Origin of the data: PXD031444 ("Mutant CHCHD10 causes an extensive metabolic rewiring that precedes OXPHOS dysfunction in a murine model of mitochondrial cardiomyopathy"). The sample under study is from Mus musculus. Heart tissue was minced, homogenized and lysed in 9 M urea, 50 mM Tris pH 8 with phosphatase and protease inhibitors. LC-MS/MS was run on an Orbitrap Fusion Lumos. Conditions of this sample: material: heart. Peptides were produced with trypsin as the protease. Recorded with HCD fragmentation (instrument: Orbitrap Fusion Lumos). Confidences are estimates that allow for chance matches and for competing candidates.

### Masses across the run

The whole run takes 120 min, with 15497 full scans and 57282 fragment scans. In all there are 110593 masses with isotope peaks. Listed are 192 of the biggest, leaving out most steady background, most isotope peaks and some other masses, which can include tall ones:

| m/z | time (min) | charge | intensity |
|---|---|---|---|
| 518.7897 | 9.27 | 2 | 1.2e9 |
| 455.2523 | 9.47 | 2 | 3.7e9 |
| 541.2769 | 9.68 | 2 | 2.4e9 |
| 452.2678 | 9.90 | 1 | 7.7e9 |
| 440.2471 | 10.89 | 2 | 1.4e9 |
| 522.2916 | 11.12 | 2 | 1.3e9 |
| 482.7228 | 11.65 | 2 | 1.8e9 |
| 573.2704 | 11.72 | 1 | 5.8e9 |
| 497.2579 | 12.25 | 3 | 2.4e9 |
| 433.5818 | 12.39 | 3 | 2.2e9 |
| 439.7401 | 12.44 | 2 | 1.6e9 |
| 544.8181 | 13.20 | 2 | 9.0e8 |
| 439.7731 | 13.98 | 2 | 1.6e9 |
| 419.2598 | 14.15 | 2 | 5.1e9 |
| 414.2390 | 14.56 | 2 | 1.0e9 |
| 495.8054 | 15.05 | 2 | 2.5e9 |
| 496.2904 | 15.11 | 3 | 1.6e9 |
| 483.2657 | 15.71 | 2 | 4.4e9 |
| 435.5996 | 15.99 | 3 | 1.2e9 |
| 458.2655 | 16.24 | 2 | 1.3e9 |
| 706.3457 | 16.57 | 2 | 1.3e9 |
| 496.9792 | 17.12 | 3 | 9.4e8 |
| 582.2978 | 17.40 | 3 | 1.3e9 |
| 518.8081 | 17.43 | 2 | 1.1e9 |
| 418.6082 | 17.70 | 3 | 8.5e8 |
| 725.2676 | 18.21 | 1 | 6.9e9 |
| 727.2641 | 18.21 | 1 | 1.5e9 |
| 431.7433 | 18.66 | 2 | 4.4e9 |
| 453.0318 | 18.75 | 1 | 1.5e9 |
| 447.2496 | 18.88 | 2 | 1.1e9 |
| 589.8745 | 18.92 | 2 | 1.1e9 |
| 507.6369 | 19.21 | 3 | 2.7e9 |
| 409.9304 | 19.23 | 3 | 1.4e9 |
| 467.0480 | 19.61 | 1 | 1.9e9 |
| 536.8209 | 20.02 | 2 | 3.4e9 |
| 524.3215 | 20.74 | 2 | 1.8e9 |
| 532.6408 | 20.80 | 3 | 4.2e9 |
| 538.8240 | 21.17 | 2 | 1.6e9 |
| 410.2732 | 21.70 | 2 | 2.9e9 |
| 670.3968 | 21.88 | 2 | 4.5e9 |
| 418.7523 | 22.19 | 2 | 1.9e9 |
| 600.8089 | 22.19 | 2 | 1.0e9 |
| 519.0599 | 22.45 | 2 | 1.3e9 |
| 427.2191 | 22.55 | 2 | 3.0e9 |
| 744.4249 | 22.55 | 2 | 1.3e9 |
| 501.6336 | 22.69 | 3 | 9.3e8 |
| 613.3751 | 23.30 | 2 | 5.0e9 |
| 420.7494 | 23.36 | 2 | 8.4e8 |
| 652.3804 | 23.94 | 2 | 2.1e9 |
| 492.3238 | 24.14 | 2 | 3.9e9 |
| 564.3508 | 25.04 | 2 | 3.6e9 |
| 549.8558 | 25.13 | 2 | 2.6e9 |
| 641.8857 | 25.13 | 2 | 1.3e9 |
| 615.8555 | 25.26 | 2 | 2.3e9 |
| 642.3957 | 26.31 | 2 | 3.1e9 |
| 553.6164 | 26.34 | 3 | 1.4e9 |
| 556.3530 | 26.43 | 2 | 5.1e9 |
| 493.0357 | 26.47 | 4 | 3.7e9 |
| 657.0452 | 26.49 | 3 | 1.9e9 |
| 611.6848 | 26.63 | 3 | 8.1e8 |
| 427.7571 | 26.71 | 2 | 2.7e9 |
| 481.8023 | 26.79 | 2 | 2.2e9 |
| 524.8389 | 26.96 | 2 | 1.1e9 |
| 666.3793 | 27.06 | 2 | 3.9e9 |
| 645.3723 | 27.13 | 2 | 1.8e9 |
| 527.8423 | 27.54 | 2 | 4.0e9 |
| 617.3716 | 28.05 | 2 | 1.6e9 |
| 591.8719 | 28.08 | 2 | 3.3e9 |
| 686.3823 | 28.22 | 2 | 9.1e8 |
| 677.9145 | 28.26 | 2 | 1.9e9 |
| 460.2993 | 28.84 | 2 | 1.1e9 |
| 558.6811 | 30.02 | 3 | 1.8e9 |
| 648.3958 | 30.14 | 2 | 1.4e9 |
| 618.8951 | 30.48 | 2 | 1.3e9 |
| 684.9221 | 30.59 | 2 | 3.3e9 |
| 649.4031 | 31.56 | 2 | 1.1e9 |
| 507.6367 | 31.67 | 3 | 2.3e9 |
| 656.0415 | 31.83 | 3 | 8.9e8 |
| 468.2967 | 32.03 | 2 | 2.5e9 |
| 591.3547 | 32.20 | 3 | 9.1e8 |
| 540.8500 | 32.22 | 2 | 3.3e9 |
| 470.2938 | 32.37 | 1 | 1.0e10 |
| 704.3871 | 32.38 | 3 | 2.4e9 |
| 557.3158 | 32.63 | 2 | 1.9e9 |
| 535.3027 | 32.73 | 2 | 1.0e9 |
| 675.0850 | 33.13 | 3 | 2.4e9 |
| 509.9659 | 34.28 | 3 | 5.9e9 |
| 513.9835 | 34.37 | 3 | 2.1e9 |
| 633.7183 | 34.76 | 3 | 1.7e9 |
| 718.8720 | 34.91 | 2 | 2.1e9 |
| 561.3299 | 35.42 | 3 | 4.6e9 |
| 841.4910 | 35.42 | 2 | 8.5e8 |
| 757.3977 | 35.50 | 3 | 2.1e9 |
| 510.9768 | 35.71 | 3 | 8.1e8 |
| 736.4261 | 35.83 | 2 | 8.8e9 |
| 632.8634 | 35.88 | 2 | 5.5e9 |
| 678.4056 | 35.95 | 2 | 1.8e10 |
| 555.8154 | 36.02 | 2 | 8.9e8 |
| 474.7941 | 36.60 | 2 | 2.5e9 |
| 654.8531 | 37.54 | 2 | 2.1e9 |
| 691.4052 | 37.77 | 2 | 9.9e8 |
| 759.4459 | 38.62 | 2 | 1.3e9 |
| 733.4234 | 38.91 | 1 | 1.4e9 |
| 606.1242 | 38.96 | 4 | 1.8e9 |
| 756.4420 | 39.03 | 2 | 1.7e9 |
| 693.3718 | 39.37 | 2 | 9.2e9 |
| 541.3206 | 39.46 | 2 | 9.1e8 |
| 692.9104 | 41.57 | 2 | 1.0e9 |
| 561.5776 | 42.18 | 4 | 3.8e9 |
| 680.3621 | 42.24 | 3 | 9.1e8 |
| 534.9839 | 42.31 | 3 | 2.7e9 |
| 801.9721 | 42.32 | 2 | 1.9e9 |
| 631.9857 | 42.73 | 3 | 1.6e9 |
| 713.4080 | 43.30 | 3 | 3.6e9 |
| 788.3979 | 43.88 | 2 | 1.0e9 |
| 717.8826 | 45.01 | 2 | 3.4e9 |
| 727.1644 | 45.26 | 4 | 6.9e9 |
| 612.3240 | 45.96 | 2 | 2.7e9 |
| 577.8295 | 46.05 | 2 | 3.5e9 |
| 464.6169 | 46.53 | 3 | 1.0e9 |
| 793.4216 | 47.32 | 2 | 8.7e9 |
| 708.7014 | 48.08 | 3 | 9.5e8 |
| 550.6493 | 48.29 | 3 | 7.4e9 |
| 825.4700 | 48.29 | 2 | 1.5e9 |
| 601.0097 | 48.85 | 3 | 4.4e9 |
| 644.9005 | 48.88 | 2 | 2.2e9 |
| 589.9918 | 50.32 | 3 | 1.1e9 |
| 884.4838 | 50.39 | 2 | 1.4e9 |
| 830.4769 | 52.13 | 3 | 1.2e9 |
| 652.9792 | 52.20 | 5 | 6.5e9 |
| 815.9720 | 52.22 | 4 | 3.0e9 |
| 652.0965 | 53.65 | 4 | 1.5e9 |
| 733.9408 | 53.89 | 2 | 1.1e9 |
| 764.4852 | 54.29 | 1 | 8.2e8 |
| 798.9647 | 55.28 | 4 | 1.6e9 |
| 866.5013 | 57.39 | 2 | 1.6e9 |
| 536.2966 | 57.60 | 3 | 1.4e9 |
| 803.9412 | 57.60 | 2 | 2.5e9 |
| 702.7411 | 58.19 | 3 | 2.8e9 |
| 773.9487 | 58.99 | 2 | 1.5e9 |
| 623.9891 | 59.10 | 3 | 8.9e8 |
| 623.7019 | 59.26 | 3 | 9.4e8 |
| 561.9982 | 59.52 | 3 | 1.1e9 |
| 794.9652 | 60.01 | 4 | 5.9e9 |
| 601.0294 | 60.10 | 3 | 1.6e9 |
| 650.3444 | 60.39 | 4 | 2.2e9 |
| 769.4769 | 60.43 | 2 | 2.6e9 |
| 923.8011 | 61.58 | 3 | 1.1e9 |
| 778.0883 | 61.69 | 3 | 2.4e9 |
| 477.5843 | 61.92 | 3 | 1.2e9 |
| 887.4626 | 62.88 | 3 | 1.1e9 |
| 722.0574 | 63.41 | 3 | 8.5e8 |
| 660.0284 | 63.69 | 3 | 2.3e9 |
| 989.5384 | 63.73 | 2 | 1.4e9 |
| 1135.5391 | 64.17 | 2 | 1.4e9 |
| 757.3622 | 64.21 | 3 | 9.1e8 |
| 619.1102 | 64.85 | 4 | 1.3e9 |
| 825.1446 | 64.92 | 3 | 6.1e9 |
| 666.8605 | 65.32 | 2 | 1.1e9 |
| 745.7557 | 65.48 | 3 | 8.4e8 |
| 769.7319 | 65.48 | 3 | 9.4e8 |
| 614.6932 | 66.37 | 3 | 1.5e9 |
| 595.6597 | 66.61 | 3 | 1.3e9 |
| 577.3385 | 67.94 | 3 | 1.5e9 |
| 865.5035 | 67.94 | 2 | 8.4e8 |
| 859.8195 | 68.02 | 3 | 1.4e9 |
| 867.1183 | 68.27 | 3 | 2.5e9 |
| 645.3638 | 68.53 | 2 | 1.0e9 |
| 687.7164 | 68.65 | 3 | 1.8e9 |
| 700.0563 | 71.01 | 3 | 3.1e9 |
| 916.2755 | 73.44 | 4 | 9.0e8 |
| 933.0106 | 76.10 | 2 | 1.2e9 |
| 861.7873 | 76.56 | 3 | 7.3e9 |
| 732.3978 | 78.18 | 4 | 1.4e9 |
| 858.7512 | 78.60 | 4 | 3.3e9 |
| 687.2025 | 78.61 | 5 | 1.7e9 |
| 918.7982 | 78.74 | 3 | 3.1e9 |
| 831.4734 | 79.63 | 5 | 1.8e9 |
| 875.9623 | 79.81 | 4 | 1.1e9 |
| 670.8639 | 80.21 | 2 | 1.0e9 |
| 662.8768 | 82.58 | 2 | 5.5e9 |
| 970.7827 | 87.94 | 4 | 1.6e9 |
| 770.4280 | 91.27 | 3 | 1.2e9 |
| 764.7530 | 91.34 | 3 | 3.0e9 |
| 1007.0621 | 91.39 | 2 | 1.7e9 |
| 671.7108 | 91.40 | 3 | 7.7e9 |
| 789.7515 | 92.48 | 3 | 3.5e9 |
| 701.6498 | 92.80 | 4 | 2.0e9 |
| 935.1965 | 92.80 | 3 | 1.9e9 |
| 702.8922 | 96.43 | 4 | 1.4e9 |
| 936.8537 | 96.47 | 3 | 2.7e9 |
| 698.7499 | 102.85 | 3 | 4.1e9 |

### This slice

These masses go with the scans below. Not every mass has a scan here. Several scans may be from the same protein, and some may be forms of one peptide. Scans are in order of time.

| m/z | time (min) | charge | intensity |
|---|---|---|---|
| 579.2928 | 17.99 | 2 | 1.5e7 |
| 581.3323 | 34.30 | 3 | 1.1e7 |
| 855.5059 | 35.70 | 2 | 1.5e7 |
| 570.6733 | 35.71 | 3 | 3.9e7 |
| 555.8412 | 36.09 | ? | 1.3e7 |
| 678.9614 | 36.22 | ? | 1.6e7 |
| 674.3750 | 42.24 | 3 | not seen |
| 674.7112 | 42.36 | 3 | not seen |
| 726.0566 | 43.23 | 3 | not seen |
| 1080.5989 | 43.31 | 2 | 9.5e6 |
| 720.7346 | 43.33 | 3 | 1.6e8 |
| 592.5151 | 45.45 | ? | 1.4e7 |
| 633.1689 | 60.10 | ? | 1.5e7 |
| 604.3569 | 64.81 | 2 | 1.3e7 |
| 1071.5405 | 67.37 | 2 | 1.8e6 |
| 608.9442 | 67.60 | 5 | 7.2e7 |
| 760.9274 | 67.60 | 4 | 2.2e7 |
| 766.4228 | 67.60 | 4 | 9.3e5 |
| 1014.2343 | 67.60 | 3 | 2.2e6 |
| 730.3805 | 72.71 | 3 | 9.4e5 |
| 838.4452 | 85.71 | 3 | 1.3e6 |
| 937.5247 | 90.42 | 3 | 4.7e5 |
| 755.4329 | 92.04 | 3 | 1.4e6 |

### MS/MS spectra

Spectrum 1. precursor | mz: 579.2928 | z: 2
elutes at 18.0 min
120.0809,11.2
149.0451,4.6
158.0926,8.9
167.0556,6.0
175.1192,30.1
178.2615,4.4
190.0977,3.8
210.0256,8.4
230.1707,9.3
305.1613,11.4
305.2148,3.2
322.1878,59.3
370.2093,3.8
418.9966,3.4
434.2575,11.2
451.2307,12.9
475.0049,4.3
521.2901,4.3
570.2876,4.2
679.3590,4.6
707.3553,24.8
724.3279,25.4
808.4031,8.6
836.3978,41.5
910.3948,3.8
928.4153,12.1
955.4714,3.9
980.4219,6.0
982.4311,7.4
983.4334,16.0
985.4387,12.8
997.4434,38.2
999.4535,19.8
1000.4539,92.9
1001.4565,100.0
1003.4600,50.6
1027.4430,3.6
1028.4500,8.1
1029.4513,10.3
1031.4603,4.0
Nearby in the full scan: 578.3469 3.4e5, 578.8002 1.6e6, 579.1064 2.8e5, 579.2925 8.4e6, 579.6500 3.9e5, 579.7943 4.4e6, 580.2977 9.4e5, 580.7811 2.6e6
Peptide: (+304.21)-ESGEEFR
Match confidence: confident
From: Alpha-2-macroglobulin receptor-associated protein (Lrpap1, P55302)
Ions assigned: 120.0809 immonium F; 158.0926 y1-NH3; 175.1192 y1; 305.1613 y2-NH3; 305.2148 whole tag; 322.1878 y2; 434.2575 b1; 451.2307 y3; 521.2901 b2; 570.2876 precursor-H2O(2+); 679.3590 a4; 707.3553 b4; 724.3279 y6; 808.4031 a5; 836.3978 b5

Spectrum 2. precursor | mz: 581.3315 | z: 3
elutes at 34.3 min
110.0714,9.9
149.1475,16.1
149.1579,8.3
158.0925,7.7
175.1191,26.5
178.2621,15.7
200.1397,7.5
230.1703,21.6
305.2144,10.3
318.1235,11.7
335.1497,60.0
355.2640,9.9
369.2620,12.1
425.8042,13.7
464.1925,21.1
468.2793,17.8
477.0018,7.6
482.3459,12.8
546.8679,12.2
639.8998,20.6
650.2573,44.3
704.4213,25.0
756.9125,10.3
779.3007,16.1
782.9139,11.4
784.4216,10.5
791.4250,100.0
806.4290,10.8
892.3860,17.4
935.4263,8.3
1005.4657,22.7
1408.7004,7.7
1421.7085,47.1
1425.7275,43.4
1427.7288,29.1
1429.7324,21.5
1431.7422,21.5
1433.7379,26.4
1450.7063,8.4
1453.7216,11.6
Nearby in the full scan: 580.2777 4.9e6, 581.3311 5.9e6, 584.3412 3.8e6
Peptide: (+304.21)-K(+304.21)LLEGEEC(+57.02)R
Match confidence: confident
From: Neurofilament heavy polypeptide (Nefh, P19246) (or a close relative)
Ions assigned: 158.0925 y1-NH3; 175.1191 y1; 305.2144 whole tag; 318.1235 y2-NH3; 335.1497 y2; 369.2620 b1(2+); 425.8042 b2(2+); 464.1925 y3; 482.3459 b3(2+); 546.8679 b4(2+); 639.8998 b6(2+); 650.2573 y5; 704.4213 b7(2+); 779.3007 y6; 892.3860 y7; 1005.4657 y8

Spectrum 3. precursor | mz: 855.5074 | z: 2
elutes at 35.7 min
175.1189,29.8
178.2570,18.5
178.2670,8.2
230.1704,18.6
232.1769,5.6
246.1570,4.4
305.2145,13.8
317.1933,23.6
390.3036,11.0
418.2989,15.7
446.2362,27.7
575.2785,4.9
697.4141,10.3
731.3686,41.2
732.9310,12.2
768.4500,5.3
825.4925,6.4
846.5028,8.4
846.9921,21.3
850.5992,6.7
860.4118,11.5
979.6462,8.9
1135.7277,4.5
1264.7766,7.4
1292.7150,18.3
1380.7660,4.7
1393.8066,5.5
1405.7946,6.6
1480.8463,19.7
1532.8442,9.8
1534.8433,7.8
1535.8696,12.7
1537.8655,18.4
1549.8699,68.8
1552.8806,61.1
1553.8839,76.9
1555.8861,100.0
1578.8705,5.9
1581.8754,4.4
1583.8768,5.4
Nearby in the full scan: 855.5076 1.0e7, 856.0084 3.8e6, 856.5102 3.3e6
Peptide: (+304.21)-IK(+304.21)EGVEEAAR
Match confidence: confident
From: Mitochondrial import inner membrane translocase subunit TIM44 (Timm44, O35857)
Ions assigned: 175.1189 y1; 246.1570 y2; 305.2145 whole tag; 317.1933 y3; 390.3036 a1; 418.2989 b1; 446.2362 y4; 575.2785 y5; 697.4141 b7(2+); 731.3686 y7; 732.9310 b8(2+); 768.4500 b9(2+); 846.5028 precursor-H2O(2+); 846.9921 precursor-NH3(2+); 850.5992 b2; 860.4118 y8; 979.6462 b3; 1135.7277 b5; 1264.7766 b6; 1292.7150 y9; 1393.8066 b7

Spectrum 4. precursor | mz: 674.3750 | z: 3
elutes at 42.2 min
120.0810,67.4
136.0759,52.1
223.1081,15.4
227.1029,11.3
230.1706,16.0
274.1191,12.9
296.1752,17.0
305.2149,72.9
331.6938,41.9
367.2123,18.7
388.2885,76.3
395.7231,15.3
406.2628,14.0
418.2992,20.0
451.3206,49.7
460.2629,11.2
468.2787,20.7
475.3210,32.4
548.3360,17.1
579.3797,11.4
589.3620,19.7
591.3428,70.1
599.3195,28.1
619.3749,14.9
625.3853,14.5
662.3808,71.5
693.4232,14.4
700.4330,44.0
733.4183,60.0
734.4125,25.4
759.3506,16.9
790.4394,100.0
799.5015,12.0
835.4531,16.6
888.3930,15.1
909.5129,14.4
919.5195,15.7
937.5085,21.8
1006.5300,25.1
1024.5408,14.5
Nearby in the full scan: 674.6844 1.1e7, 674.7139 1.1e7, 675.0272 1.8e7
Peptide: (+304.21)-LGPQVTSDPENQK(+304.21)
Match confidence: confident
From: Sorbin and SH3 domain containing 1 (Sorbs1, A0A668KLG2)
Ions assigned: 305.2149 whole tag; 418.2992 b1; 451.3206 y1; 460.2629 y5(2+); 475.3210 b2; 579.3797 y2; 693.4232 y3; 700.4330 b4; 799.5015 b5; 919.5195 y5

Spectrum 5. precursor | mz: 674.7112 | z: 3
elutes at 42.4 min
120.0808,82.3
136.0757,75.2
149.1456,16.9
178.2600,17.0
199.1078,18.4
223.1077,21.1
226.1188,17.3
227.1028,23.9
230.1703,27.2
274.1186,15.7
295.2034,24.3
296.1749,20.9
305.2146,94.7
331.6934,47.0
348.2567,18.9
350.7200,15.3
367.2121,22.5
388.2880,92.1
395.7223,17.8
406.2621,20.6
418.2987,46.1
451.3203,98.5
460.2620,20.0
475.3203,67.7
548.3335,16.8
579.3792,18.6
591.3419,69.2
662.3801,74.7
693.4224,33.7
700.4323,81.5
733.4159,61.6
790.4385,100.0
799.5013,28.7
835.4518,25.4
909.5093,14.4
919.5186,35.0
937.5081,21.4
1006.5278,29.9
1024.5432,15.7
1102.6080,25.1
Peptide: (+304.21)-LGPQVTSDPENQK(+304.21) with an M+1 precursor
Match confidence: confident
From: Sorbin and SH3 domain containing 1 (Sorbs1, A0A668KLG2)
Ions assigned: 305.2146 whole tag; 418.2987 b1; 451.3203 y1; 460.2620 y5(2+); 475.3203 b2; 579.3792 y2; 693.4224 y3; 700.4323 b4; 799.5013 b5; 919.5186 y5; 1102.6080 b8

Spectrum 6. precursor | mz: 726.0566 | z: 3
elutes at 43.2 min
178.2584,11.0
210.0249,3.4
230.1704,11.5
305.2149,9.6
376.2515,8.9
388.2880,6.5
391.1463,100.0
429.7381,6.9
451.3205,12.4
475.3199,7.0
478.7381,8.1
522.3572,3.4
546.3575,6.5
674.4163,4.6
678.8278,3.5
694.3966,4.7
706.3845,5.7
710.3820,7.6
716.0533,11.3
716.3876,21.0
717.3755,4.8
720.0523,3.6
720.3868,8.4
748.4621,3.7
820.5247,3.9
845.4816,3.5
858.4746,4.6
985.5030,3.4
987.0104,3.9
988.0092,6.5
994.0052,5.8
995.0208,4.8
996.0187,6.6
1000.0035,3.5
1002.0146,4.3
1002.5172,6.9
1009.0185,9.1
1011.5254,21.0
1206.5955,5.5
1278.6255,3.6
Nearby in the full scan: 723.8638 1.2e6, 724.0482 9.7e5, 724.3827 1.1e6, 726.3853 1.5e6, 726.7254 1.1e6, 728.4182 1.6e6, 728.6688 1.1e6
Peptide: (+304.21)-AVAQGNLSSADVQAAK(+304.21), carrying a calcium ion in place of two protons (+37.947 Da) at an undetermined site
Match confidence: probable
From: Cytochrome b-c1 complex subunit 2, mitochondrial (Uqcrc2, Q9DB77)
Ions assigned: 305.2149 whole tag; 376.2515 b1; 451.3205 y1; 475.3199 b2; 478.7381 y6-NH3(2+); 522.3572 y2; 546.3575 b3; 674.4163 b4; 720.0523 precursor-H2O(3+); 720.3868 precursor-NH3(3+); 820.5247 y5; 845.4816 b6

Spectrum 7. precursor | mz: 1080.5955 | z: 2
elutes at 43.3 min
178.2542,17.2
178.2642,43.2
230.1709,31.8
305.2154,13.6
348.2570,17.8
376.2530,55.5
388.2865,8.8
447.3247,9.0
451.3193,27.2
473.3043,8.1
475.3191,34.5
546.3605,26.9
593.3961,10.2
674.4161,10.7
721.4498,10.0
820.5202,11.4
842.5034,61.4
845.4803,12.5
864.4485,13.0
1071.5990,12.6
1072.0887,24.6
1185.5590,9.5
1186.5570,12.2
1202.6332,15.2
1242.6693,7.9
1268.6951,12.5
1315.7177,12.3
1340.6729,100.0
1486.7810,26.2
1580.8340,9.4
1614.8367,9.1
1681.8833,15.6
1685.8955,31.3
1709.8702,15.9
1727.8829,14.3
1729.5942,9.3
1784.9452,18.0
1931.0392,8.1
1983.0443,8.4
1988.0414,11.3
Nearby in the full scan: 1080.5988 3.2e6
Compared with scan 6, the neutral mass is about 15.97 Da lighter. The peaks in common include that scan's b1, b2, b3, b4, b6, y1 and y5.
Peptide: (+304.21)-AVAQGNLSSADVQAAK(+304.21) and a sodium ion in place of a proton (+21.982 Da), position not fixed by the fragments
Match confidence: probable
From: Cytochrome b-c1 complex subunit 2, mitochondrial (Uqcrc2, Q9DB77)
Ions assigned: 305.2154 whole tag; 348.2570 a1; 376.2530 b1; 447.3247 a2; 451.3193 y1; 475.3191 b2; 546.3605 b3; 593.3961 y3; 674.4161 b4; 721.4498 y4; 820.5202 y5; 845.4803 b6; 1071.5990 precursor-H2O(2+); 1072.0887 precursor-NH3(2+); 1202.6332 y9; 1315.7177 y10; 1340.6729 b11; 1486.7810 y12; 1614.8367 y13; 1681.8833 a15; 1685.8955 y14; 1709.8702 b15; 1784.9452 y15

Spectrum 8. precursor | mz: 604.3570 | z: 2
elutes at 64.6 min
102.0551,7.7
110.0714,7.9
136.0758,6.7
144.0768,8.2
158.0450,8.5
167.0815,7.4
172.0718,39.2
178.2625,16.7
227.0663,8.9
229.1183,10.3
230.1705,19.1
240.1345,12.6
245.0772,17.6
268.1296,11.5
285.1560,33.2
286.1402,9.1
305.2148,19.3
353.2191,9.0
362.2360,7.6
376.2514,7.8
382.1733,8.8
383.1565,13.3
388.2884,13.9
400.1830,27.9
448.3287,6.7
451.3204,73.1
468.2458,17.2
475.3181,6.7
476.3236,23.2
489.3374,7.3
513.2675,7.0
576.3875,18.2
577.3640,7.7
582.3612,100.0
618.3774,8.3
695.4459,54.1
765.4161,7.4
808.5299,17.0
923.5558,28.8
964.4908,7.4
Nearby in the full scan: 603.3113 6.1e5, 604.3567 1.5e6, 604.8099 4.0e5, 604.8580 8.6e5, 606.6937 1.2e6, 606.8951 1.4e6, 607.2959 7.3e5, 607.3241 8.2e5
Peptide: NGIDLLMK(+304.21)
Match confidence: confident
From: Actin-related protein 2/3 complex subunit 5-like protein (Arpc5l, Q9D898)
Ions assigned: 144.0768 a2; 172.0718 b2; 229.1183 int. ID; 268.1296 b3-NH3; 285.1560 b3; 286.1402 int. GID; 305.2148 whole tag; 382.1733 b4-H2O; 383.1565 b4-NH3; 400.1830 b4; 451.3204 y1; 513.2675 b5; 582.3612 y2; 695.4459 y3; 808.5299 y4; 923.5558 y5

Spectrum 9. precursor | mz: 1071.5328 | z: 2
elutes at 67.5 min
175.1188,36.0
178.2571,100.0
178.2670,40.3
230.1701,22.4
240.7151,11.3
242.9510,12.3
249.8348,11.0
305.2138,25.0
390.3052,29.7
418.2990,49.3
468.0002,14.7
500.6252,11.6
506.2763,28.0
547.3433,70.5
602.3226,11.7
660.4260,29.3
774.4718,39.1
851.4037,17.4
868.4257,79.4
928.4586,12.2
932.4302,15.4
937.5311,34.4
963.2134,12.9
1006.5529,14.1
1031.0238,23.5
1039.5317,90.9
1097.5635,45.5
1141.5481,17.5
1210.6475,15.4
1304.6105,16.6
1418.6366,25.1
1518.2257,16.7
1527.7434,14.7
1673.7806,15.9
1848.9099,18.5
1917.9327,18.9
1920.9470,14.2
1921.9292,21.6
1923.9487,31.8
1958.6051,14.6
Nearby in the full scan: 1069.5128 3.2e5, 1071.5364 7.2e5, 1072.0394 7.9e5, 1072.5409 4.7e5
Peptide: (+304.21)-LELNYC(+57.02)IPM(+15.99)GVQGGDR
Match confidence: confident
From: Sorting and assembly machinery component 50 homolog (Samm50, Q8BGH2)
Ions assigned: 175.1188 y1; 305.2138 whole tag; 390.3052 a1; 418.2990 b1; 547.3433 b2; 660.4260 b3; 774.4718 b4; 868.4257 y9-CH4SO; 932.4302 y9; 937.5311 b5; 1039.5317 precursor-CH4SO(2+); 1097.5635 b6; 1141.5481 y11-CH4SO; 1210.6475 b7; 1304.6105 y12-CH4SO

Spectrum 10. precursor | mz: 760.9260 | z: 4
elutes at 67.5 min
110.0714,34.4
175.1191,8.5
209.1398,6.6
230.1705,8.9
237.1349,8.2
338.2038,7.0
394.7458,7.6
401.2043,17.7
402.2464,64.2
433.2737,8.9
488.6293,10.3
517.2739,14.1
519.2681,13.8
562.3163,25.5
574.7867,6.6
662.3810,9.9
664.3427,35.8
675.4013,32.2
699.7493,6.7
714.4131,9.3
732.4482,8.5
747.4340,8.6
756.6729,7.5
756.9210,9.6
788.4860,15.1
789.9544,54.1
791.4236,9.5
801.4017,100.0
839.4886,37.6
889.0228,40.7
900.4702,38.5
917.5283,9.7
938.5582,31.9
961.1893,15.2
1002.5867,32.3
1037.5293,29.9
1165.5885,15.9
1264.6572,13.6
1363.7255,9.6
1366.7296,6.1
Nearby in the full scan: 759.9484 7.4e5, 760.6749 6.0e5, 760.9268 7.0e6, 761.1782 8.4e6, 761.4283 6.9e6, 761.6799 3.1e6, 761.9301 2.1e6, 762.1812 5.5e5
Peptide: (+304.21)-QEILENK(+304.21)DVVVQHVHFDGLGR
Match confidence: confident
From: Sorting and assembly machinery component 50 homolog (Samm50, Q8BGH2)
Ions assigned: 110.0714 immonium H; 175.1191 y1; 209.1398 int. HV-CO; 237.1349 int. HV; 401.2043 y7(2+); 402.2464 y4; 433.2737 b1; 517.2739 y5; 519.2681 y9(2+); 562.3163 b2; 574.7867 y10-NH3(2+); 662.3810 int. NK(+304.21)D; 664.3427 y6; 675.4013 b3; 714.4131 b13(3+); 747.4340 b14(3+); 756.6729 precursor-NH3(4+); 756.9210 precursor-NH3(4+) iso1; 788.4860 b4; 789.9544 b8(2+); 791.4236 int. ENK(+304.21)D; 801.4017 y7; 839.4886 b9(2+); 889.0228 b10(2+); 900.4702 y8; 917.5283 b5; 938.5582 b11(2+); 1002.5867 b12(2+); 1037.5293 y9; 1165.5885 y10; 1264.6572 y11; 1363.7255 y12

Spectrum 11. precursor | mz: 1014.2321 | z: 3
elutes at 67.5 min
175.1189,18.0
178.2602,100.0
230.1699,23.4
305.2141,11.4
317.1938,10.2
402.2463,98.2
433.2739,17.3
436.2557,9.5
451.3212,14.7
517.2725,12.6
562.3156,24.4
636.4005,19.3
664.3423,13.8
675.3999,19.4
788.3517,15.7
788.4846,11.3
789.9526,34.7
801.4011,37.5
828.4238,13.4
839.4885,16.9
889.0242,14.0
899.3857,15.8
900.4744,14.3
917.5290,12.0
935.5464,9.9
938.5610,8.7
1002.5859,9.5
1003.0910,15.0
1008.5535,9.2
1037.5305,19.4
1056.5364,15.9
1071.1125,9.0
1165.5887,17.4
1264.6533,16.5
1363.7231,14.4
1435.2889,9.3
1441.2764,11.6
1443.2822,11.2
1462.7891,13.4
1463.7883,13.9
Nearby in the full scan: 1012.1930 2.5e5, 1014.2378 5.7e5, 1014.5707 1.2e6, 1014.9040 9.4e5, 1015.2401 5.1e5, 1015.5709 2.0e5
The same neutral mass as scan 10, in a different charge state and at about the same time. The peaks in common include that scan's y5, y6, y7, y8, y9, y10, y11 and y12.
Peptide: (+304.21)-QEILENK(+304.21)DVVVQHVHFDGLGR
Match confidence: confident
From: Sorting and assembly machinery component 50 homolog (Samm50, Q8BGH2)
Ions assigned: 175.1189 y1; 305.2141 whole tag; 402.2463 y4; 433.2739 b1; 517.2725 y5; 562.3156 b2; 664.3423 y6; 675.3999 b3; 788.4846 b4; 789.9526 b8(2+); 801.4011 y7; 839.4885 b9(2+); 889.0242 b10(2+); 900.4744 y8; 917.5290 b5; 938.5610 b11(2+); 1002.5859 b12(2+); 1003.0910 b12(2+) iso1; 1008.5535 precursor-NH3(3+); 1037.5305 y9; 1071.1125 b13(2+); 1165.5887 y10; 1264.6533 y11; 1363.7231 y12; 1462.7891 y13; 1463.7883 y13 iso1

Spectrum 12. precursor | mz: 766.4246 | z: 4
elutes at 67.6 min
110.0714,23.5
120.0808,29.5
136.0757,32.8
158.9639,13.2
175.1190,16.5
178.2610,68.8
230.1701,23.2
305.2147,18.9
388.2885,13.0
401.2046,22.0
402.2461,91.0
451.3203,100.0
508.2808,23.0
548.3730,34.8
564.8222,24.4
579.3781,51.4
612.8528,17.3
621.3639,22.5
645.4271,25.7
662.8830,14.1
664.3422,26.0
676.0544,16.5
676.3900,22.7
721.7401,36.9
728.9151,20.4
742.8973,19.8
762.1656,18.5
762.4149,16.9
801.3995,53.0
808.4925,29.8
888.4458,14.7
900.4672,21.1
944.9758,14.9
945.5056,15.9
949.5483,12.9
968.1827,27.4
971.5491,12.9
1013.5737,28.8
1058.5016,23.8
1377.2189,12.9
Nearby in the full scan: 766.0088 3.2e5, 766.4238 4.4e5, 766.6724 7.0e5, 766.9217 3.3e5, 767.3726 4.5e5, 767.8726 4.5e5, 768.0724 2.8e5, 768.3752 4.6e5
Peptide: (+304.21)-QEILENK(+304.21)DVVVQHVHFDGLGR + a sodium ion in place of a proton (+21.982 Da) (site open)
Match confidence: possible
From: Sorting and assembly machinery component 50 homolog (Samm50, Q8BGH2), if the peptide is right
Ions assigned: 110.0714 immonium H; 120.0808 immonium F; 175.1190 y1; 305.2147 whole tag; 401.2046 y7(2+); 402.2461 y4; 664.3422 y6; 721.7401 b13(3+); 762.1656 precursor-NH3(4+); 762.4149 precursor-NH3(4+) iso1; 801.3995 y7; 900.4672 y8; 949.5483 b11(2+); 1013.5737 b12(2+)

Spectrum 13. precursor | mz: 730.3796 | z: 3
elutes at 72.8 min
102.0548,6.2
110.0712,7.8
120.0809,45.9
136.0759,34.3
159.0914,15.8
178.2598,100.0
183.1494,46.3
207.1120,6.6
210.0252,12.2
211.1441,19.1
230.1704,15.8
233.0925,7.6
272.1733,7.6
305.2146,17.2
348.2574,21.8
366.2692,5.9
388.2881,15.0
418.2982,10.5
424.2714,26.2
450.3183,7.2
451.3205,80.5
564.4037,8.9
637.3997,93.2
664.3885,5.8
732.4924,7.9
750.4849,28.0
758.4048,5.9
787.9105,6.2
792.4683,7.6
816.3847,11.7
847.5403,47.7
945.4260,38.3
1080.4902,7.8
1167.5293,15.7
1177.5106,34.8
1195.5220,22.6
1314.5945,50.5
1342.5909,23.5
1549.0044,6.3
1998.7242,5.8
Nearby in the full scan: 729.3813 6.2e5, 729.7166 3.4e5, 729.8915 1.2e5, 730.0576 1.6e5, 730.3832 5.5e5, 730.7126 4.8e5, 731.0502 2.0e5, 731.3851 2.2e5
Peptide: ETDRGVSAEYSFPLWK(+304.21)
Match confidence: probable
From: Sorting and assembly machinery component 50 homolog (Samm50, Q8BGH2)
Ions assigned: 102.0548 a1; 120.0809 immonium F; 136.0759 immonium Y; 159.0914 immonium W; 183.1494 int. PL-CO; 211.1441 int. PL; 305.2146 whole tag; 424.2714 y4(2+); 451.3205 y1; 637.3997 y2; 750.4849 y3; 816.3847 b8; 847.5403 y4; 945.4260 b9; 1167.5293 a11; 1177.5106 b11-H2O; 1195.5220 b11; 1314.5945 a12; 1342.5909 b12

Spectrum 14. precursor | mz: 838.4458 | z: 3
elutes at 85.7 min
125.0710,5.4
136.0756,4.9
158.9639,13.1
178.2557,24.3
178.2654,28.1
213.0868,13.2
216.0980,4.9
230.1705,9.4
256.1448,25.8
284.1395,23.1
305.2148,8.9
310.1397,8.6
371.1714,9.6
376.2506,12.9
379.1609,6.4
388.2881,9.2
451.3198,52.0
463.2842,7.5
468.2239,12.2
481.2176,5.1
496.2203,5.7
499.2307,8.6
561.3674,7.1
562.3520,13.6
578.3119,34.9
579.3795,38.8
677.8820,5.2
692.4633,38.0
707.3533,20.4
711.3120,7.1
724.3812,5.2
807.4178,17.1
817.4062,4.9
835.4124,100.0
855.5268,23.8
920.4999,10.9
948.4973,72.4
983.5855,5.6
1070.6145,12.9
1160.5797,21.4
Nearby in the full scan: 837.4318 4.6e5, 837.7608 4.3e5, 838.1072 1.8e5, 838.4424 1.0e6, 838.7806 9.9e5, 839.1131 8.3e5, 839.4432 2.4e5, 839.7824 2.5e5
Peptide: (+304.21)-ASDEQIPDPWSQYLQK(+304.21)
Match confidence: confident
From: Trafficking protein particle complex 8 (Trappc8, A0A286YCX6)
Ions assigned: 136.0756 immonium Y; 213.0868 int. PD; 216.0980 int. SQ; 256.1448 int. PW-CO; 284.1395 int. PW; 305.2148 whole tag; 310.1397 int. PDP; 371.1714 int. PWS; 376.2506 b1; 379.1609 int. SQY; 451.3198 y1; 463.2842 b2; 496.2203 int. PDPW; 499.2307 int. PWSQ; 561.3674 y2-H2O; 562.3520 y2-NH3; 578.3119 b3; 579.3795 y2; 692.4633 y3; 707.3533 b4; 711.3120 int. PDPWSQ; 807.4178 a5; 817.4062 b5-H2O; 835.4124 b5; 855.5268 y4; 920.4999 a6; 948.4973 b6; 983.5855 y5; 1070.6145 y6; 1160.5797 b8

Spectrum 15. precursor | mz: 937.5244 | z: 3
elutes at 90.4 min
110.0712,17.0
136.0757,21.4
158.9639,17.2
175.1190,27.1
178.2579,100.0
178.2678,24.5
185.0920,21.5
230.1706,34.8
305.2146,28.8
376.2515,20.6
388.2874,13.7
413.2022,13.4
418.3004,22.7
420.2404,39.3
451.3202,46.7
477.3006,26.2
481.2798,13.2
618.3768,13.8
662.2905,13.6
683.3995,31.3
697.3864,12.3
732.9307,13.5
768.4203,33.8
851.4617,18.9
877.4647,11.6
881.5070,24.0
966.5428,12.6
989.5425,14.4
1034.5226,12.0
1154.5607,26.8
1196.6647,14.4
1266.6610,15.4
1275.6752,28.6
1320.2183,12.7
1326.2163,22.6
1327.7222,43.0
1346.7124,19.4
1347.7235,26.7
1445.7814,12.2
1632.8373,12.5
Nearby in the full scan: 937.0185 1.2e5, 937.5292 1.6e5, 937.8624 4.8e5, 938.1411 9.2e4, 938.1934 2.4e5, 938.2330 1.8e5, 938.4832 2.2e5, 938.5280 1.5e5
Peptide: (+304.21)-DVVEK(+304.21)GEVAGQTLSLMEQLR
Match confidence: probable
From: Glutamine--tRNA ligase (Qars1, Q8BML9)
Ions assigned: 175.1190 y1; 305.2146 whole tag; 420.2404 b1; 618.3768 b3; 683.3995 b7(2+); 732.9307 b8(2+); 989.5425 y8; 1275.6752 y11; 1346.7124 y12; 1347.7235 y12 iso1; 1445.7814 y13

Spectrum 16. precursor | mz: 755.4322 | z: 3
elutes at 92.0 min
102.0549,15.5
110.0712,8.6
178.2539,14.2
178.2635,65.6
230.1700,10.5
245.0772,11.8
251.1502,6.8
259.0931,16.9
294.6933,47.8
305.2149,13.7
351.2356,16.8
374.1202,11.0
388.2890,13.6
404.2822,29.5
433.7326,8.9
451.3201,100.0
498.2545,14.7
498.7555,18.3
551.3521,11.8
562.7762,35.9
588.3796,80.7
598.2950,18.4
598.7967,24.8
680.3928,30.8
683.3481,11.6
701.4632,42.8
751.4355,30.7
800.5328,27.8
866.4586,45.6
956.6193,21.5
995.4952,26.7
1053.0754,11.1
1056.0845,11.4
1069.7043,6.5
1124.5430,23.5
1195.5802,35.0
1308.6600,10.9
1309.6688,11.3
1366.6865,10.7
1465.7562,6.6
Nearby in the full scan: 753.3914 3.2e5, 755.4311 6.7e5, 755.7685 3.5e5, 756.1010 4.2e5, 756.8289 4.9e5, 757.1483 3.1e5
Peptide: (+304.21)-VFEAN(+0.98)EEALGVVLHK(+304.21)
Match confidence: confident
From: Mitochondrial import inner membrane translocase subunit TIM44 (Timm44, O35857)
Ions assigned: 102.0549 immonium E; 110.0712 immonium H; 245.0772 int. N(+0.98)E; 251.1502 int. LH; 259.0931 int. EE; 294.6933 y2(2+); 305.2149 whole tag; 351.2356 y3(2+); 374.1202 int. N(+0.98)EE; 404.2822 b1; 451.3201 y1; 551.3521 b2; 588.3796 y2; 680.3928 b3; 701.4632 y3; 751.4355 b4; 800.5328 y4; 866.4586 b5; 956.6193 y6; 995.4952 b6; 1069.7043 y7; 1124.5430 b7; 1195.5802 b8; 1308.6600 b9; 1309.6688 b9 iso1

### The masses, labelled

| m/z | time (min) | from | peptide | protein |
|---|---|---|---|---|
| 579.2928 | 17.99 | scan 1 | (+304.21)-ESGEEFR | Lrpap1 |
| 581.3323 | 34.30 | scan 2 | (+304.21)-K(+304.21)LLEGEEC(+57.02)R | Nefh (or a close relative) |
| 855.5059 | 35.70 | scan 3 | (+304.21)-IK(+304.21)EGVEEAAR | Timm44 |
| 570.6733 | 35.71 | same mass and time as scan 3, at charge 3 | (+304.21)-IK(+304.21)EGVEEAAR | Timm44 |
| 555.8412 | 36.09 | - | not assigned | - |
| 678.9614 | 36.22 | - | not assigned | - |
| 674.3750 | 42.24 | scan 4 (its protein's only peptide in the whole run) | (+304.21)-LGPQVTSDPENQK(+304.21) | Sorbs1 (rests on one peptide) |
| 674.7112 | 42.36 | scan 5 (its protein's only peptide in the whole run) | (+304.21)-LGPQVTSDPENQK(+304.21) with an M+1 precursor | Sorbs1 (rests on one peptide) |
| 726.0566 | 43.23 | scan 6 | (+304.21)-AVAQGNLSSADVQAAK(+304.21), carrying a calcium ion in place of two protons (+37.947 Da) at an undetermined site | Uqcrc2 |
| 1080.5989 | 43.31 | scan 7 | (+304.21)-AVAQGNLSSADVQAAK(+304.21) plus a sodium ion in place of a proton (+21.982 Da), site not determined | Uqcrc2 |
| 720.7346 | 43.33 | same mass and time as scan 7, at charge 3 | (+304.21)-AVAQGNLSSADVQAAK(+304.21) and a sodium ion in place of a proton (+21.982 Da), position not fixed by the fragments | Uqcrc2 |
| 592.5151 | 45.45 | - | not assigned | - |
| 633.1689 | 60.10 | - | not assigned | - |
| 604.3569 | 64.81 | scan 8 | NGIDLLMK(+304.21) | Arpc5l |
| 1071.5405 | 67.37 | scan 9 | (+304.21)-LELNYC(+57.02)IPM(+15.99)GVQGGDR | Samm50 |
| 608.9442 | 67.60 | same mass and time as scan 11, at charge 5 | (+304.21)-QEILENK(+304.21)DVVVQHVHFDGLGR | Samm50 |
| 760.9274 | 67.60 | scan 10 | (+304.21)-QEILENK(+304.21)DVVVQHVHFDGLGR | Samm50 |
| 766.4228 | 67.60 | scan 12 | (+304.21)-QEILENK(+304.21)DVVVQHVHFDGLGR, carrying a sodium ion in place of a proton (+21.982 Da) at an undetermined site (only a guess) | Samm50, if the peptide is right |
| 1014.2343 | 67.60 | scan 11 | (+304.21)-QEILENK(+304.21)DVVVQHVHFDGLGR | Samm50 |
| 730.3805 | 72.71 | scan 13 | ETDRGVSAEYSFPLWK(+304.21) | Samm50 |
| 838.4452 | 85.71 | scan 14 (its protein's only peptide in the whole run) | (+304.21)-ASDEQIPDPWSQYLQK(+304.21) | Trappc8 (rests on one peptide) |
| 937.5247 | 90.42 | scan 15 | (+304.21)-DVVEK(+304.21)GEVAGQTLSLMEQLR | Qars1 |
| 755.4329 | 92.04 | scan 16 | (+304.21)-VFEAN(+0.98)EEALGVVLHK(+304.21) | Timm44 |

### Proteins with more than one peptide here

- Scans 3 and 16: 2 peptides of Mitochondrial import inner membrane translocase subunit TIM44 (Timm44, O35857). These scans cover residues 145-154 and 223-237 of its 452 residues.
- Scans 9, 10, 11 and 13: 3 peptides of Sorting and assembly machinery component 50 homolog (Samm50, Q8BGH2). These scans cover residues 37-57, 206-221 and 440-455 of its 469 residues. Scan 12 may belong here too.